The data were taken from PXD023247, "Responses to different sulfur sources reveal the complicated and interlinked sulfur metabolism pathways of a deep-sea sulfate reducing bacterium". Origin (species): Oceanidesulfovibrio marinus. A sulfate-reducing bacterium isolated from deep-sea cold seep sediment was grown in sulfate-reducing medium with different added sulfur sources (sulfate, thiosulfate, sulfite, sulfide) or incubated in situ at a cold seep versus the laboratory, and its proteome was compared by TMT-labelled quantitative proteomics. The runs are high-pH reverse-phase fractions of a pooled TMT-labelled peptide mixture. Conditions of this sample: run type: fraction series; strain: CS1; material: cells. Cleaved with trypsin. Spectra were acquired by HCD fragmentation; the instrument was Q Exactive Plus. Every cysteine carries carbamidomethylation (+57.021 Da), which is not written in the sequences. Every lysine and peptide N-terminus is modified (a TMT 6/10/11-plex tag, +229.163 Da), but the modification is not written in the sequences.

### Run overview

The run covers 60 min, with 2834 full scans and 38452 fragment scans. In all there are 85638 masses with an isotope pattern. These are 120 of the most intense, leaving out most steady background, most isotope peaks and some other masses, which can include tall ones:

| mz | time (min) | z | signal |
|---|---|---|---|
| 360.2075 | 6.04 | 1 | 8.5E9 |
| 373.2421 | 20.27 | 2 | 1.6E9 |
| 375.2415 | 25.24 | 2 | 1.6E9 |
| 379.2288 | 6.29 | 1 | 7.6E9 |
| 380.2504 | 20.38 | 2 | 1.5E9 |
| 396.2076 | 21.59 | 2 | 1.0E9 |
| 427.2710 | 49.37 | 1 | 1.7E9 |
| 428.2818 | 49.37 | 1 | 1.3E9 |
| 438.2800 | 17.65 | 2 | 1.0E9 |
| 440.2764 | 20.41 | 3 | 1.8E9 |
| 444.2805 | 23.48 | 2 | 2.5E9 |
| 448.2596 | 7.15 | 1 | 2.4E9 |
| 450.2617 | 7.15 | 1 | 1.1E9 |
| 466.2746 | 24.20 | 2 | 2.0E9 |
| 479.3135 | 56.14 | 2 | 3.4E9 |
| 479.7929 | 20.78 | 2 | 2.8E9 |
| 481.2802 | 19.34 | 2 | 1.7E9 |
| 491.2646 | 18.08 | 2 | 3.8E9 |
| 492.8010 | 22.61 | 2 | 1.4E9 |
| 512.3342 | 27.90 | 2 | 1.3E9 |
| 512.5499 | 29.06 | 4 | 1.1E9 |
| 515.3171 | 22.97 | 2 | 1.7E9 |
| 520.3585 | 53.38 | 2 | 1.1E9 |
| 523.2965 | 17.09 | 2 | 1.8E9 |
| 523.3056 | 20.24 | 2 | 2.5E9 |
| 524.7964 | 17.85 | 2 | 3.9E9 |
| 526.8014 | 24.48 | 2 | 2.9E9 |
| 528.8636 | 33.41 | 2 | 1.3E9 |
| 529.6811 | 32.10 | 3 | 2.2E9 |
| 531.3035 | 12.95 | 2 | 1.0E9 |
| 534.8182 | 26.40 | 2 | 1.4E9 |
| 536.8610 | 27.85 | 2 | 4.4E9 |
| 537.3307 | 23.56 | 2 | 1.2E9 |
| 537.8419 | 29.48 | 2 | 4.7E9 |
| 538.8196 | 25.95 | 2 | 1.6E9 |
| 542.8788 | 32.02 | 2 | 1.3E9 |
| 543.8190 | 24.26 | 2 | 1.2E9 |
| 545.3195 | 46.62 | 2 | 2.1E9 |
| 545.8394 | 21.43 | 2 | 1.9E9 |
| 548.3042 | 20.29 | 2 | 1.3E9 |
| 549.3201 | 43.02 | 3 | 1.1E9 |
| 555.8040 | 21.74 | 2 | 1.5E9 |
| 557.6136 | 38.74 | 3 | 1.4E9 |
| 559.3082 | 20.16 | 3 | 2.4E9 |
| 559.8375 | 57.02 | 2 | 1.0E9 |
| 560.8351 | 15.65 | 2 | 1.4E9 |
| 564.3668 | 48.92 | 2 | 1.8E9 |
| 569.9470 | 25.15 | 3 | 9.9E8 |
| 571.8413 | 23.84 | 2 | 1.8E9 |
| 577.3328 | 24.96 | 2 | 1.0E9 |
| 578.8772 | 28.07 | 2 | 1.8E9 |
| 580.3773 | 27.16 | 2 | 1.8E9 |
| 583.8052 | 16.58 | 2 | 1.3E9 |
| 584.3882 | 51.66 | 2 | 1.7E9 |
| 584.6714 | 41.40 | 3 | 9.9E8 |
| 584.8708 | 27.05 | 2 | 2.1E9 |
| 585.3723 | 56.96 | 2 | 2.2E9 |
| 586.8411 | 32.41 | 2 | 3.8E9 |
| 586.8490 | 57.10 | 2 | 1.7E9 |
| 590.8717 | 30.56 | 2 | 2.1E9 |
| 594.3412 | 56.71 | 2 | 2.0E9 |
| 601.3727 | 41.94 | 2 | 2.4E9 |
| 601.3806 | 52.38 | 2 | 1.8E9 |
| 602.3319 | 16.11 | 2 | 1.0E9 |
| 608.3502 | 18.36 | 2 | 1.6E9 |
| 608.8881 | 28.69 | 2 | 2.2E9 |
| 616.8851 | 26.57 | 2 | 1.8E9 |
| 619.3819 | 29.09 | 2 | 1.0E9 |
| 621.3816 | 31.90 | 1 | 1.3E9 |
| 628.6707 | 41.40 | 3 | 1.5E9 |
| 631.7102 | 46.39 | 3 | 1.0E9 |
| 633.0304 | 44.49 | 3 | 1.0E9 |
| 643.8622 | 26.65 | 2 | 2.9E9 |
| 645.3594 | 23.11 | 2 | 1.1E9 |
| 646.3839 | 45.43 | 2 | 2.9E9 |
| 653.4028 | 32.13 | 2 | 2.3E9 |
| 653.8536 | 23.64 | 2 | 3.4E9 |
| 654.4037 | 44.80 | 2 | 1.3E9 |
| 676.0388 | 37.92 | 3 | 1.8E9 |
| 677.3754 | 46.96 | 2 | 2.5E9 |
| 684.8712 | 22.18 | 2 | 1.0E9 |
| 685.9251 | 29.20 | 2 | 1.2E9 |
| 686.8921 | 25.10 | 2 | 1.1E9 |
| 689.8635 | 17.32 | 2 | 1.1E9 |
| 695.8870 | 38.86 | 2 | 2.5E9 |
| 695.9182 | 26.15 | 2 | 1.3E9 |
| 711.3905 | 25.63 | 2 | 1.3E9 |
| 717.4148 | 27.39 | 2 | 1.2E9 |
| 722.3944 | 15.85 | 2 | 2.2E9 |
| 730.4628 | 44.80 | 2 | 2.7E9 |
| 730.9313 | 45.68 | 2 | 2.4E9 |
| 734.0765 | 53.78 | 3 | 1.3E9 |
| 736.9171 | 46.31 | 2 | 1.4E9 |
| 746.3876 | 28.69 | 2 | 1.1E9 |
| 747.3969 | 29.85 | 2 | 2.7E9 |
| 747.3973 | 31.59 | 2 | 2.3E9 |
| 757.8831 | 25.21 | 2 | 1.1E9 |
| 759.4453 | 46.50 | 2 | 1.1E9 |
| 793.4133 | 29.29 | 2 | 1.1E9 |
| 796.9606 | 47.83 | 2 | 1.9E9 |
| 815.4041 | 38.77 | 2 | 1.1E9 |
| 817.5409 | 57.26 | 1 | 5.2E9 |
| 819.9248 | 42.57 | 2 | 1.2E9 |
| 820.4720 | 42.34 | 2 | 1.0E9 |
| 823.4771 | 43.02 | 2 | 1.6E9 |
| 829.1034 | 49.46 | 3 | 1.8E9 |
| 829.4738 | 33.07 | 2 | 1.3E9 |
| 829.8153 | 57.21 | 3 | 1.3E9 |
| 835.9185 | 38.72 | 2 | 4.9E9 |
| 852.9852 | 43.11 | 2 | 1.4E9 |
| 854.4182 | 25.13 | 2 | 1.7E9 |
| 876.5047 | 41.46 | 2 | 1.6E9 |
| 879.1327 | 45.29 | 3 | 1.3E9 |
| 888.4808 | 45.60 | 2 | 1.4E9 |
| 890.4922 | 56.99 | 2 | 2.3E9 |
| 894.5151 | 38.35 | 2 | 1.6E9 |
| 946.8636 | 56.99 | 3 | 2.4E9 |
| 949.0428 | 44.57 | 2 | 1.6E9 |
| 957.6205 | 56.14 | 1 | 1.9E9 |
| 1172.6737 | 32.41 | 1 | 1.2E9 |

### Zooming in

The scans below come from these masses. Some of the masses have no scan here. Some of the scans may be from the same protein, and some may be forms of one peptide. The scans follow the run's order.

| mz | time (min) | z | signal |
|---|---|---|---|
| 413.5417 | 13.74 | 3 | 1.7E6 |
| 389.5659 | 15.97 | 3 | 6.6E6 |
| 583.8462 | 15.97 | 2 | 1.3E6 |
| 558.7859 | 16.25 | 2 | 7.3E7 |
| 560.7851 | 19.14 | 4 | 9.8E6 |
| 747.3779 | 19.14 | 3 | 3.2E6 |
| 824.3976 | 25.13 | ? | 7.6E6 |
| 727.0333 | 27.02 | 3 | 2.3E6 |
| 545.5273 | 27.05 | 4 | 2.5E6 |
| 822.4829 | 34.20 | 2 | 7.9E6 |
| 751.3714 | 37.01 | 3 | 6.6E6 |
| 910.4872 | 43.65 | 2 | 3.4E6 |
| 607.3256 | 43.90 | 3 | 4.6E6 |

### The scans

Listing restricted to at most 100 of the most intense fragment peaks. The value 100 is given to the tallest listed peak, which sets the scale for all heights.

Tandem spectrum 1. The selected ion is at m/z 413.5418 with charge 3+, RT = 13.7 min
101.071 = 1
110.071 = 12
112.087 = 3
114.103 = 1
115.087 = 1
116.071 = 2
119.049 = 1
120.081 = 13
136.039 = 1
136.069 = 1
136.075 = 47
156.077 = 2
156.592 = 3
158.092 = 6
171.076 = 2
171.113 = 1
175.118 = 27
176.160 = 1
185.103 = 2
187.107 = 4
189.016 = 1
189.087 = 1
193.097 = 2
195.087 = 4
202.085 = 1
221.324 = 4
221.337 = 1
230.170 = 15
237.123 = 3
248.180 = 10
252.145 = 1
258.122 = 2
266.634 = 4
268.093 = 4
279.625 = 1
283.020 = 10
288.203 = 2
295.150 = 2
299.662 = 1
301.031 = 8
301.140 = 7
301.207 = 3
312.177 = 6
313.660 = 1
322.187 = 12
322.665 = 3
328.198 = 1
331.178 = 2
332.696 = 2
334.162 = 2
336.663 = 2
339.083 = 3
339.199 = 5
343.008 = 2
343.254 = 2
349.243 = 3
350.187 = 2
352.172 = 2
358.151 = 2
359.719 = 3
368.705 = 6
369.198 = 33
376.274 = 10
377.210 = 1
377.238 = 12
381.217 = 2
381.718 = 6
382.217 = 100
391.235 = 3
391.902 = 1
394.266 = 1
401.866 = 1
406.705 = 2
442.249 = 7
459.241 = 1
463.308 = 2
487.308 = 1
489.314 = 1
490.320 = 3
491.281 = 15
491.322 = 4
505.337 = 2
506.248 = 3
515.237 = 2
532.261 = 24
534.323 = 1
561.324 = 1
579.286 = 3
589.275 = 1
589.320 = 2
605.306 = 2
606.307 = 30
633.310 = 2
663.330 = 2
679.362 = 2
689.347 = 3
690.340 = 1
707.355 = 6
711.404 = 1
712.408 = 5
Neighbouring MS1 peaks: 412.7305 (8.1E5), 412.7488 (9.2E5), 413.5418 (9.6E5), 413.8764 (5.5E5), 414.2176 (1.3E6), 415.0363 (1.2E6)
Best candidate: FNDTYGHR
Match confidence: near certain
Peaks accounted for: 110.071 [imm(H)], 112.087 [imm(R-NH3)], 120.081 [imm(F)], 136.075 [imm(Y)], 156.592 [y2 2+], 158.092 [y1-NH3], 175.118 [y1], 185.103 [y3 2+], 195.087 [internal-GH], 230.170 [tag ion], 258.122 [y4-NH3 2+], 266.634 [y4 2+], 295.150 [y2-NH3], 312.177 [y2], 349.243 [a1], 352.172 [y3-NH3], 358.151 [internal-YGH], 369.198 [y3], 377.238 [b1], 491.281 [b2], 515.237 [y4-NH3], 532.261 [y4], 589.275 [b3-NH3], 606.307 [b3], 633.310 [y5], 679.362 [a4], 689.347 [b4-H2O], 707.355 [b4]

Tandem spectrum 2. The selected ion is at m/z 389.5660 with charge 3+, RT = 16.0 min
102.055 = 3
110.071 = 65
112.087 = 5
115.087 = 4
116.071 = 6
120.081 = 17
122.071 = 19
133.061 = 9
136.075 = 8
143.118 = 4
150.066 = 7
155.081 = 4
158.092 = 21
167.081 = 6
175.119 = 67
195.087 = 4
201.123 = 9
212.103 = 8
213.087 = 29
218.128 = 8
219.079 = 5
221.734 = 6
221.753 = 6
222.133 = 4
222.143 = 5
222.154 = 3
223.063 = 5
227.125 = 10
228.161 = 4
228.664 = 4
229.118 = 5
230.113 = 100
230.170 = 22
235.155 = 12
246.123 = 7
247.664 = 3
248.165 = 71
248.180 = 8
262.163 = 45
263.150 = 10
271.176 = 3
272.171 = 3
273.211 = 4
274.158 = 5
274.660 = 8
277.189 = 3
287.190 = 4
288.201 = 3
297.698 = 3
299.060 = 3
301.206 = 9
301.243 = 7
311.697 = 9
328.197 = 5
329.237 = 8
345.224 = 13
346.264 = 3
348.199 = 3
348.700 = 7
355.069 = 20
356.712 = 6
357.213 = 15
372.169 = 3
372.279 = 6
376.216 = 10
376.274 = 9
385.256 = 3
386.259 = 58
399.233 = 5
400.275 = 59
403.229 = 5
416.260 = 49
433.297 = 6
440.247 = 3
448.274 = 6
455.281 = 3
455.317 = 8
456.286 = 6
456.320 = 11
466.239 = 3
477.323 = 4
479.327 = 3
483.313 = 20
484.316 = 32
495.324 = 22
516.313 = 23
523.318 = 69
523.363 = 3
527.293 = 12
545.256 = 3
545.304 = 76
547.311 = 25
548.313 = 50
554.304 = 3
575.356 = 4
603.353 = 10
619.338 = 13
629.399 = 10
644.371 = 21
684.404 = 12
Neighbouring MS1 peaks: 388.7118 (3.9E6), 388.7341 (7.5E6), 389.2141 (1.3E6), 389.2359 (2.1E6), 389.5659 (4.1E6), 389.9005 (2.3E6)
Best candidate: VGHVEAGLR
Match confidence: near certain
Peaks accounted for: 102.055 [imm(E)], 110.071 [imm(H)], 112.087 [imm(R-NH3)], 158.092 [y1-NH3], 175.119 [y1], 230.170 [tag ion], 262.163 [b3 2+], 271.176 [y2-NH3], 288.201 [y2], 301.243 [a1], 311.697 [b4 2+], 328.197 [y3-NH3], 329.237 [b1], 345.224 [y3], 376.216 [b5 2+], 386.259 [b2], 399.233 [y4-NH3], 416.260 [y4], 440.247 [b7 2+], 495.324 [a3], 523.318 [b3], 527.293 [y5-H2O], 545.304 [y5], 644.371 [y6]

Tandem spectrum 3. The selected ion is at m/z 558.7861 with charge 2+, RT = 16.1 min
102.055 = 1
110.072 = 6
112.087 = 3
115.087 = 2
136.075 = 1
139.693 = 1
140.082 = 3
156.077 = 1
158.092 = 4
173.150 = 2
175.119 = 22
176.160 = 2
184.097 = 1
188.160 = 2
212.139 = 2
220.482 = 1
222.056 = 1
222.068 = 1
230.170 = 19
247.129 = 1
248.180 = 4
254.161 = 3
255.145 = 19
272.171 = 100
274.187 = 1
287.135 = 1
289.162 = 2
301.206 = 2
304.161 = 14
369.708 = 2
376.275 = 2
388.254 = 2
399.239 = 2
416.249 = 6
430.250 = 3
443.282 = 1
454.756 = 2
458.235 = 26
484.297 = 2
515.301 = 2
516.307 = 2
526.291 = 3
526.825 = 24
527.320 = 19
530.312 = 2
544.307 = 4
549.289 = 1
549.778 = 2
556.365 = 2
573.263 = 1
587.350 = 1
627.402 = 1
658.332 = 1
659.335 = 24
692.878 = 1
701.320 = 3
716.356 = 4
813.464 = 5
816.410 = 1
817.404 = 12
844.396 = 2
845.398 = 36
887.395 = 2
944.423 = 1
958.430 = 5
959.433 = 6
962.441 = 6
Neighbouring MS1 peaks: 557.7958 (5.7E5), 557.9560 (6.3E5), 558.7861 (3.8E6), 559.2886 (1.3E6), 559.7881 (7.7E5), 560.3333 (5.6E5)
Best candidate: WQDGEPR
Match confidence: near certain
Peaks accounted for: 102.055 [imm(E)], 112.087 [imm(R-NH3)], 158.092 [y1-NH3], 175.119 [y1], 230.170 [tag ion], 254.161 [y2-H2O], 255.145 [y2-NH3], 272.171 [y2], 287.135 [y5 2+], 388.254 [a1], 416.249 [b1], 458.235 [y4], 544.307 [b2], 549.778 [parent-H2O 2+], 573.263 [y5], 659.335 [b3], 701.320 [y6], 716.356 [b4], 817.404 [a5], 845.398 [b5]

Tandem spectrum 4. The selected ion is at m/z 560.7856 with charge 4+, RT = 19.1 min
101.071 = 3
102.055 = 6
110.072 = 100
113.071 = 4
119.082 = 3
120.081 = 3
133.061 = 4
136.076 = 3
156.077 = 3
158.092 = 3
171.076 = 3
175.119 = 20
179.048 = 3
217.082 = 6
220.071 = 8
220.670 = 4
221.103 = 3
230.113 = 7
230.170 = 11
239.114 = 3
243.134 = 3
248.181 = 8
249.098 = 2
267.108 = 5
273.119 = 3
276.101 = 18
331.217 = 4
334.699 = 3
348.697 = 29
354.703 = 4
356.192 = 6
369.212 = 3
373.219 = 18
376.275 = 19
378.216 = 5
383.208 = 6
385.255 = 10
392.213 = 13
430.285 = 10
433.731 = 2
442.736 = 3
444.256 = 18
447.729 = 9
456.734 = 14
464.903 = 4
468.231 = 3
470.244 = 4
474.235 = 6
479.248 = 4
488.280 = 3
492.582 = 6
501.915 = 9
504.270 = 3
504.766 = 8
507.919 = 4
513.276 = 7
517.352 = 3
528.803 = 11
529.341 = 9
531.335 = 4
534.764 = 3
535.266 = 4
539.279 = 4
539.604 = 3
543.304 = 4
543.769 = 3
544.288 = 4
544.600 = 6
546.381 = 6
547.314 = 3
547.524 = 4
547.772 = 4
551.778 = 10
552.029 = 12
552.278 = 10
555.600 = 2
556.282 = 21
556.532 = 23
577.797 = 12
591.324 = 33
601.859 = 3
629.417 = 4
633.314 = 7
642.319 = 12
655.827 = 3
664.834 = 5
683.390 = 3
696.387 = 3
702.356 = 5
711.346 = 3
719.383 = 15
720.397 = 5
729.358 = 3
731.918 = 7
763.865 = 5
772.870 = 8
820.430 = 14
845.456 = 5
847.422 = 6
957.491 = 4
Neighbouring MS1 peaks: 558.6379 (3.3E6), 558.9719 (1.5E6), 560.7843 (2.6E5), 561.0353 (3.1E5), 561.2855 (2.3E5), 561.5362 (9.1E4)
Best candidate: TVEHSELEEHTQFAPTR
Match confidence: near certain
Peaks accounted for: 101.071 [imm(Q)], 102.055 [imm(E)], 110.072 [imm(H)], 120.081 [imm(F)], 158.092 [y1-NH3], 175.119 [y1], 217.082 [internal-SE], 221.103 [internal-HT-H2O], 230.113 [internal-TQ], 230.170 [tag ion], 239.114 [internal-HT], 243.134 [internal-EL], 249.098 [internal-EH-H2O], 267.108 [internal-EH], 331.217 [b1], 348.697 [b4 2+], 356.192 [y3-NH3], 373.219 [y3], 383.208 [b5-H2O 2+], 392.213 [b5 2+], 430.285 [b2], 444.256 [y4], 447.729 [b6-H2O 2+], 456.734 [b6 2+], 470.244 [y8-H2O 2+], 474.235 [b10 3+], 479.248 [y8 2+], 504.270 [b7-H2O 2+], 507.919 [b11 3+], 513.276 [b7 2+], 531.335 [a3], 534.764 [y9-H2O 2+], 535.266 [y9-H2O 2+ 13C], 543.769 [y9 2+], 556.282 [parent-H2O 4+], 556.532 [parent-NH3 4+], 577.797 [b8 2+], 591.324 [y5], 633.314 [b9-H2O 2+], 642.319 [b9 2+], 655.827 [y11-H2O 2+], 664.834 [y11 2+], 696.387 [b4], 702.356 [y6-NH3], 719.383 [y6], 729.358 [y12 2+], 763.865 [y13-H2O 2+], 772.870 [y13 2+], 820.430 [y7], 957.491 [y8]

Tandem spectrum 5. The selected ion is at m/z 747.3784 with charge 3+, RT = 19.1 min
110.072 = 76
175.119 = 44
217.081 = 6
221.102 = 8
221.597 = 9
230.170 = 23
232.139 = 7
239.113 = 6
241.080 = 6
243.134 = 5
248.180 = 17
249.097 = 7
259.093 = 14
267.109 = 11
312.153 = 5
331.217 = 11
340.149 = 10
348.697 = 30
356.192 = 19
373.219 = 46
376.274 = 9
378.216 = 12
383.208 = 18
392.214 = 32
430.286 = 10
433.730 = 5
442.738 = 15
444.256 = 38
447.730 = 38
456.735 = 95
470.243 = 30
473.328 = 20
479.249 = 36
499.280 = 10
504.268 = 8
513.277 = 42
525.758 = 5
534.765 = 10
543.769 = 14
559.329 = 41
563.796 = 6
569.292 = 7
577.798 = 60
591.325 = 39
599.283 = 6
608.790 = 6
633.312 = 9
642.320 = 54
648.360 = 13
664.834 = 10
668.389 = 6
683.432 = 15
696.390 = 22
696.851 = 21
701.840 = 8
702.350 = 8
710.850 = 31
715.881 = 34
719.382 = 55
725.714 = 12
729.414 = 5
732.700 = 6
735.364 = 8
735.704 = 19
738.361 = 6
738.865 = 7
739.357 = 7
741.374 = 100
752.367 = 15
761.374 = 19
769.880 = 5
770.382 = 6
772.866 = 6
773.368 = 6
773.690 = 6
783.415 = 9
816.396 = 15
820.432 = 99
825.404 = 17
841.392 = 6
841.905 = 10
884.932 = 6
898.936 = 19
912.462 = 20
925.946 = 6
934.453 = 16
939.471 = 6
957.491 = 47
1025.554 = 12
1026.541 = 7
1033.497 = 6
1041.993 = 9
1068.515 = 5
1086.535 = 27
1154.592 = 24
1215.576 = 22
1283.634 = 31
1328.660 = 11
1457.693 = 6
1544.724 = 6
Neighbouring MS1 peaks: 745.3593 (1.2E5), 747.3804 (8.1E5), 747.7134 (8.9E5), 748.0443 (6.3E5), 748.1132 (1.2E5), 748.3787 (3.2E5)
The same neutral mass as scan 4, in a different charge state and at about the same time. The peaks in common include scan 4's y5, y6, y7, y8, y8 2+, y9 2+, y11 2+ and y13 2+.
Best candidate: TVEHSELEEHTQFAPTR
Match confidence: near certain
Peaks accounted for: 110.072 [imm(H)], 175.119 [y1], 217.081 [internal-SE], 221.102 [internal-HT-H2O], 230.170 [tag ion], 239.113 [internal-HT], 241.080 [internal-EE-H2O], 243.134 [internal-EL], 249.097 [internal-EH-H2O], 259.093 [internal-EE], 267.109 [internal-EH], 331.217 [b1], 348.697 [b4 2+], 356.192 [y3-NH3], 373.219 [y3], 383.208 [b5-H2O 2+], 392.214 [b5 2+], 430.286 [b2], 444.256 [y4], 447.730 [b6-H2O 2+], 456.735 [b6 2+], 470.243 [y8-H2O 2+], 479.249 [y8 2+], 504.268 [b7-H2O 2+], 513.277 [b7 2+], 534.765 [y9-H2O 2+], 543.769 [y9 2+], 559.329 [b3], 577.798 [b8 2+], 591.325 [y5], 599.283 [y10-H2O 2+], 633.312 [b9-H2O 2+], 642.320 [b9 2+], 664.834 [y11 2+], 668.389 [a4], 696.390 [b4], 701.840 [b10-H2O 2+], 702.350 [y6-NH3], 710.850 [b10 2+], 719.382 [y6], 741.374 [parent-H2O 3+], 752.367 [b11-H2O 2+], 761.374 [b11 2+], 772.866 [y13 2+], 773.368 [y13 2+ 13C], 783.415 [b5], 816.396 [b12-H2O 2+], 820.432 [y7], 825.404 [b12 2+], 898.936 [b13 2+], 912.462 [b6], 925.946 [b14-NH3 2+], 934.453 [b14 2+], 939.471 [y8-H2O], 957.491 [y8], 1025.554 [b7], 1033.497 [b16 2+], 1068.515 [y9-H2O], 1086.535 [y9], 1154.592 [b8], 1215.576 [y10], 1283.634 [b9], 1328.660 [y11], 1457.693 [y12], 1544.724 [y13]

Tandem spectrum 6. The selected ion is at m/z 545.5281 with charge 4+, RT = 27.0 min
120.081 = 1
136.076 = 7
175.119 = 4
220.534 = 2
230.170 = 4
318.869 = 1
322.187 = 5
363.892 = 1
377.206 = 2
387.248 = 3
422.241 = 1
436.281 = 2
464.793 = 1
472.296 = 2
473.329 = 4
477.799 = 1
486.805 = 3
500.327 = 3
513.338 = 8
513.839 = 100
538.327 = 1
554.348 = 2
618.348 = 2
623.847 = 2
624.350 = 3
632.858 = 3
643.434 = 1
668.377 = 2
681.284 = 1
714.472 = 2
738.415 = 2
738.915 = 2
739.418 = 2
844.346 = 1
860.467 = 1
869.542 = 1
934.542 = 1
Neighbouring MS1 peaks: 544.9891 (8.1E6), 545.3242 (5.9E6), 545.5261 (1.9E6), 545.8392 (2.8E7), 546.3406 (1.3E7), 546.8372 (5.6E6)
Best candidate: KFHTYEAYEDDFR
Match confidence: near certain
Peaks accounted for: 120.081 [imm(F)], 136.076 [imm(Y)], 175.119 [y1], 230.170 [tag ion], 322.187 [y2], 422.241 [b6 3+], 436.281 [b3 2+], 477.799 [b4-H2O 2+], 486.805 [b4 2+], 623.847 [b6-H2O 2+], 624.350 [b6-NH3 2+], 632.858 [b6 2+], 668.377 [b7 2+], 681.284 [y5], 844.346 [y6]

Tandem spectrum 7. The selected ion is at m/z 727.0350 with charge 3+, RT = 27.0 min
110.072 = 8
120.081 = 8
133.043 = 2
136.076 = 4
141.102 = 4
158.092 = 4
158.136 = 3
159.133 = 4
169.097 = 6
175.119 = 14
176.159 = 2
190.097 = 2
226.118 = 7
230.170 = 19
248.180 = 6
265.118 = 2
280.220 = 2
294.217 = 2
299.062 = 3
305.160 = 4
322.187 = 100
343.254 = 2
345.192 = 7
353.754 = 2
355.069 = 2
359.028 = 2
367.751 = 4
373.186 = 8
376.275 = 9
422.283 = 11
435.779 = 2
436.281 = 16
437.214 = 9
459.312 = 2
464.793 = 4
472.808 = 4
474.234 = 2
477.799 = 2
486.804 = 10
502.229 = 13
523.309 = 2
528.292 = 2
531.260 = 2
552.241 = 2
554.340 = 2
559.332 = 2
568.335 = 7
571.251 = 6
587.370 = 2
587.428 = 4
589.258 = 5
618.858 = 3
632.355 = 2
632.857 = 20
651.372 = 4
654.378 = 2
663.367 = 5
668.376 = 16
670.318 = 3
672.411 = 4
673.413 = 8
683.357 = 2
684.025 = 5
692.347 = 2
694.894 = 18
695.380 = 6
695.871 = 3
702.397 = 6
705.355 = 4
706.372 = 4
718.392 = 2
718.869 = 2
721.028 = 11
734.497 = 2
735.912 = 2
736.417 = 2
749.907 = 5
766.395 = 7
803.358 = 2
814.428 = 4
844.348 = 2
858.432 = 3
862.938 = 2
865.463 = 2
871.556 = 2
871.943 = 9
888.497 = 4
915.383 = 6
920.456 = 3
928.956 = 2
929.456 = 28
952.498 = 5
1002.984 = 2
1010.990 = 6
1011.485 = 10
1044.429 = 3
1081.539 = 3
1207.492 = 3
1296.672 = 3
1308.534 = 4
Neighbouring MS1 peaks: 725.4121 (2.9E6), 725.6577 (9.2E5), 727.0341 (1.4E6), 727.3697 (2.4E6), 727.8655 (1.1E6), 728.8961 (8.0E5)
The same neutral mass as scan 6, at another charge and at about the same time. The peaks in common include that scan's b3 2+, b4 2+, b6 2+, b7 2+, y1, y2 and y6.
Best candidate: KFHTYEAYEDDFR
Match confidence: near certain
Peaks accounted for: 110.072 [imm(H)], 120.081 [imm(F)], 136.076 [imm(Y)], 158.092 [y1-NH3], 175.119 [y1], 230.170 [tag ion], 265.118 [internal-TY], 294.217 [b1 2+], 305.160 [y2-NH3], 322.187 [y2], 367.751 [b2 2+], 436.281 [b3 2+], 437.214 [y3], 477.799 [b4-H2O 2+], 486.804 [b4 2+], 552.241 [y4], 559.332 [b5-H2O 2+], 568.335 [b5 2+], 587.428 [b1], 632.857 [b6 2+], 668.376 [b7 2+], 721.028 [parent-H2O 3+], 734.497 [b2], 749.907 [b8 2+], 814.428 [b9 2+], 844.348 [y6], 862.938 [b10-H2O 2+], 871.556 [b3], 871.943 [b10 2+], 915.383 [y7], 920.456 [b11-H2O 2+], 929.456 [b11 2+], 1002.984 [b12 2+], 1044.429 [y8], 1207.492 [y9], 1308.534 [y10]

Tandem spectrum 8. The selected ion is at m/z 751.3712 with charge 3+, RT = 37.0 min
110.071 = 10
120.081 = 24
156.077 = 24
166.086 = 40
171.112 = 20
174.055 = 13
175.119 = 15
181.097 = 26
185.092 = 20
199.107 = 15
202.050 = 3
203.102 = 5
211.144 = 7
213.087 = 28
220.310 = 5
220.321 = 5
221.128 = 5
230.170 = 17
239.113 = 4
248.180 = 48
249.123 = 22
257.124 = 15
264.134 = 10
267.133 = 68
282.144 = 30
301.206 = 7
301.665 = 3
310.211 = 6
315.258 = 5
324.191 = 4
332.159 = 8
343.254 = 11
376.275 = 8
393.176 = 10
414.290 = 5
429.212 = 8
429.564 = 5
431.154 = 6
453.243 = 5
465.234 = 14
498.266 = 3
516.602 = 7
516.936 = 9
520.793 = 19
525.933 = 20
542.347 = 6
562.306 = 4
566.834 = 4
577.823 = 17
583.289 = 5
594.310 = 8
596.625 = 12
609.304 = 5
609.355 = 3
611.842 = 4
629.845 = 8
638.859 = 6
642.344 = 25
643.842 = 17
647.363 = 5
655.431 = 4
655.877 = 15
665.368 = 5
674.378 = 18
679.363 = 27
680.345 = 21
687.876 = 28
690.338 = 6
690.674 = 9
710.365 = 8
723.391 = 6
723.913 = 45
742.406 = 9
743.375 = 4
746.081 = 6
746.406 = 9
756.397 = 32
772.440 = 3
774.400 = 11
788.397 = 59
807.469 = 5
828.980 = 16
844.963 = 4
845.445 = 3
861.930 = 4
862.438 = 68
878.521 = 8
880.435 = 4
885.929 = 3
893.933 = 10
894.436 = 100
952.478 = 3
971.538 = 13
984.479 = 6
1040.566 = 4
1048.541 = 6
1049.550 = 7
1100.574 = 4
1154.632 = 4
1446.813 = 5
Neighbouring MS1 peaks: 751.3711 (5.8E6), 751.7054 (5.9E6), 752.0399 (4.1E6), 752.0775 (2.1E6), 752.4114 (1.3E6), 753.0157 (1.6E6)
Best candidate: no confident match

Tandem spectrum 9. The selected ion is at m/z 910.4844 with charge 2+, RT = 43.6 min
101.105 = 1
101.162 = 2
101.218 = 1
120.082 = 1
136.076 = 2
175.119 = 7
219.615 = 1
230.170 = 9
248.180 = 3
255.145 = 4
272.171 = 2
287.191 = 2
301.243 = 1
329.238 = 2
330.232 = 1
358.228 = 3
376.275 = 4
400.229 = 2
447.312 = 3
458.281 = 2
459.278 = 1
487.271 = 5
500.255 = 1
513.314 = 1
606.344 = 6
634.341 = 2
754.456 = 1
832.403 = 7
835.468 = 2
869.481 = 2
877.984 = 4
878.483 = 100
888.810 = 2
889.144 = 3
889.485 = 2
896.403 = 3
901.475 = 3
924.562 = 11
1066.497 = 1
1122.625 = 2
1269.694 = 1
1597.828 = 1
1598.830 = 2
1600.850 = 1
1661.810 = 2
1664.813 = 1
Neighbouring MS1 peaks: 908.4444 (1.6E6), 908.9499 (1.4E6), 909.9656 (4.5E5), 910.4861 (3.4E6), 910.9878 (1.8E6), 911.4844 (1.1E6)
Best candidate: GAEFM[Oxidation]DGILQIGAPR
Match confidence: near certain
Peaks accounted for: 120.082 [imm(F)], 175.119 [y1], 230.170 [tag ion], 255.145 [y2-NH3], 272.171 [y2], 287.191 [b1], 330.232 [a2], 358.228 [b2], 400.229 [y4], 459.278 [a3], 487.271 [b3], 513.314 [y5], 606.344 [a4], 634.341 [b4], 754.456 [y7], 832.403 [b6-CH4SO], 878.483 [parent-CH4SO 2+], 896.403 [b6], 901.475 [parent-H2O 2+], 924.562 [y9], 1066.497 [b8], 1122.625 [y11-CH4SO], 1269.694 [y12-CH4SO]

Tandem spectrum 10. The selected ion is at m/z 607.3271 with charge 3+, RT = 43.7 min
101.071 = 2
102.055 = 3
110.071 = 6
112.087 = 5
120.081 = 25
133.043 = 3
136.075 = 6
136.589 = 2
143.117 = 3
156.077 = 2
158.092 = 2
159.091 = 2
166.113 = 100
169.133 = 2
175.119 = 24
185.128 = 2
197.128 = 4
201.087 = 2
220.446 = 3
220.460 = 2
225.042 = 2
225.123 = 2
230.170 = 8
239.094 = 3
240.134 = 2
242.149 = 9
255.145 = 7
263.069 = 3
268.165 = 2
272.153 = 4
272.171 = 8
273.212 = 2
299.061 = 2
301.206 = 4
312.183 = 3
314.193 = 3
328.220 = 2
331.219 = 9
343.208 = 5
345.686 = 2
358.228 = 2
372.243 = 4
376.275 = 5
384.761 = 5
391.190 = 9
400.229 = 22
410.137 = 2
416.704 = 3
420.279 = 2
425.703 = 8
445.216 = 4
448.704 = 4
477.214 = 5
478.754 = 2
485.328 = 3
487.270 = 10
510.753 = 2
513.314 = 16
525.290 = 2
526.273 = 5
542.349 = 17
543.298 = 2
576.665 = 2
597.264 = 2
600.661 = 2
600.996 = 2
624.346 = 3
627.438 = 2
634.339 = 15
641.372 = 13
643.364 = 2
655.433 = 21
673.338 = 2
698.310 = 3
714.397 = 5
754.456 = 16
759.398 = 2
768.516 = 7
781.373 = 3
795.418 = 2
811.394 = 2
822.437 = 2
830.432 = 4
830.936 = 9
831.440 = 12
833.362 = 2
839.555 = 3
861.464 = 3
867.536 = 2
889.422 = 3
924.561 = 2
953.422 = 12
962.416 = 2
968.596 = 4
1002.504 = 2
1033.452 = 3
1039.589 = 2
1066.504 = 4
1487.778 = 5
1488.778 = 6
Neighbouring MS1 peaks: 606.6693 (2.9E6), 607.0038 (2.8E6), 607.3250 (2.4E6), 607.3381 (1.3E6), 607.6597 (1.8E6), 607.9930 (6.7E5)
Same neutral mass as scan 9, in a different charge state and at about the same time. Recurring here: scan 9's b4, b8, y1, y2, y4, y5, y7 and y9.
Best candidate: GAEFM[Oxidation]DGILQIGAPR
Match confidence: near certain
Peaks accounted for: 101.071 [imm(Q)], 102.055 [imm(E)], 112.087 [imm(R-NH3)], 120.081 [imm(F)], 136.589 [y2 2+], 158.092 [y1-NH3], 175.119 [y1], 230.170 [tag ion], 242.149 [internal-IGA], 255.145 [y2-NH3], 272.171 [y2], 343.208 [y3], 358.228 [b2], 400.229 [y4], 410.137 [internal-FM[Oxidation]D], 487.270 [b3], 513.314 [y5], 624.346 [y6-NH3], 634.339 [b4], 641.372 [y6], 754.456 [y7], 781.373 [b5], 867.536 [y8], 889.422 [b7-CH4SO], 924.561 [y9], 953.422 [b7], 1002.504 [b8-CH4SO], 1039.589 [y10], 1066.504 [b8]

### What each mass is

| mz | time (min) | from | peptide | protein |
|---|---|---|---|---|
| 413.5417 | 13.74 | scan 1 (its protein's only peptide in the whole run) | FNDTYGHR | diguanylate cyclase (A0ABX6NC86) (rests on one peptide) |
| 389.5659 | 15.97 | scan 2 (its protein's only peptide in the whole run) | VGHVEAGLR | UDP-N-acetylglucosamine 2-epimerase (non-hydrolyzing) (A0A6P1ZKM9) (rests on one peptide) |
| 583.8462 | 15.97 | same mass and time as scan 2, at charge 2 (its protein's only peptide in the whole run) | VGHVEAGLR | UDP-N-acetylglucosamine 2-epimerase (non-hydrolyzing) (A0A6P1ZKM9) (rests on one peptide) |
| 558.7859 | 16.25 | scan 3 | WQDGEPR | Menaquinol oxidoreductase (A0A6P1ZDW8) |
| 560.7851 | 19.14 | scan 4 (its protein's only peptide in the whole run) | TVEHSELEEHTQFAPTR | Metallophosphoesterase family protein (A0ABX6NKL4) (rests on one peptide) |
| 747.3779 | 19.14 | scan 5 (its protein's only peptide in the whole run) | TVEHSELEEHTQFAPTR | Metallophosphoesterase family protein (A0ABX6NKL4) (rests on one peptide) |
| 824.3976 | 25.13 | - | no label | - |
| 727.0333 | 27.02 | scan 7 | KFHTYEAYEDDFR | Menaquinol oxidoreductase (A0A6P1ZDW8) |
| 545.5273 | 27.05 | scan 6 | KFHTYEAYEDDFR | Menaquinol oxidoreductase (A0A6P1ZDW8) |
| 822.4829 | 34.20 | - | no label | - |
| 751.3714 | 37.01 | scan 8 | no label | - |
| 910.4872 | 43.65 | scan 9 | GAEFM[Oxidation]DGILQIGAPR | Menaquinol oxidoreductase (A0A6P1ZDW8) |
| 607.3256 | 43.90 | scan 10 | GAEFM[Oxidation]DGILQIGAPR | Menaquinol oxidoreductase (A0A6P1ZDW8) |

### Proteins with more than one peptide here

- Scans 3, 6, 7, 9 and 10: 3 peptides of Menaquinol oxidoreductase (DQK91_17335, A0A6P1ZDW8). These scans cover residues 112-118, 159-173 and 307-319 of its 344 residues.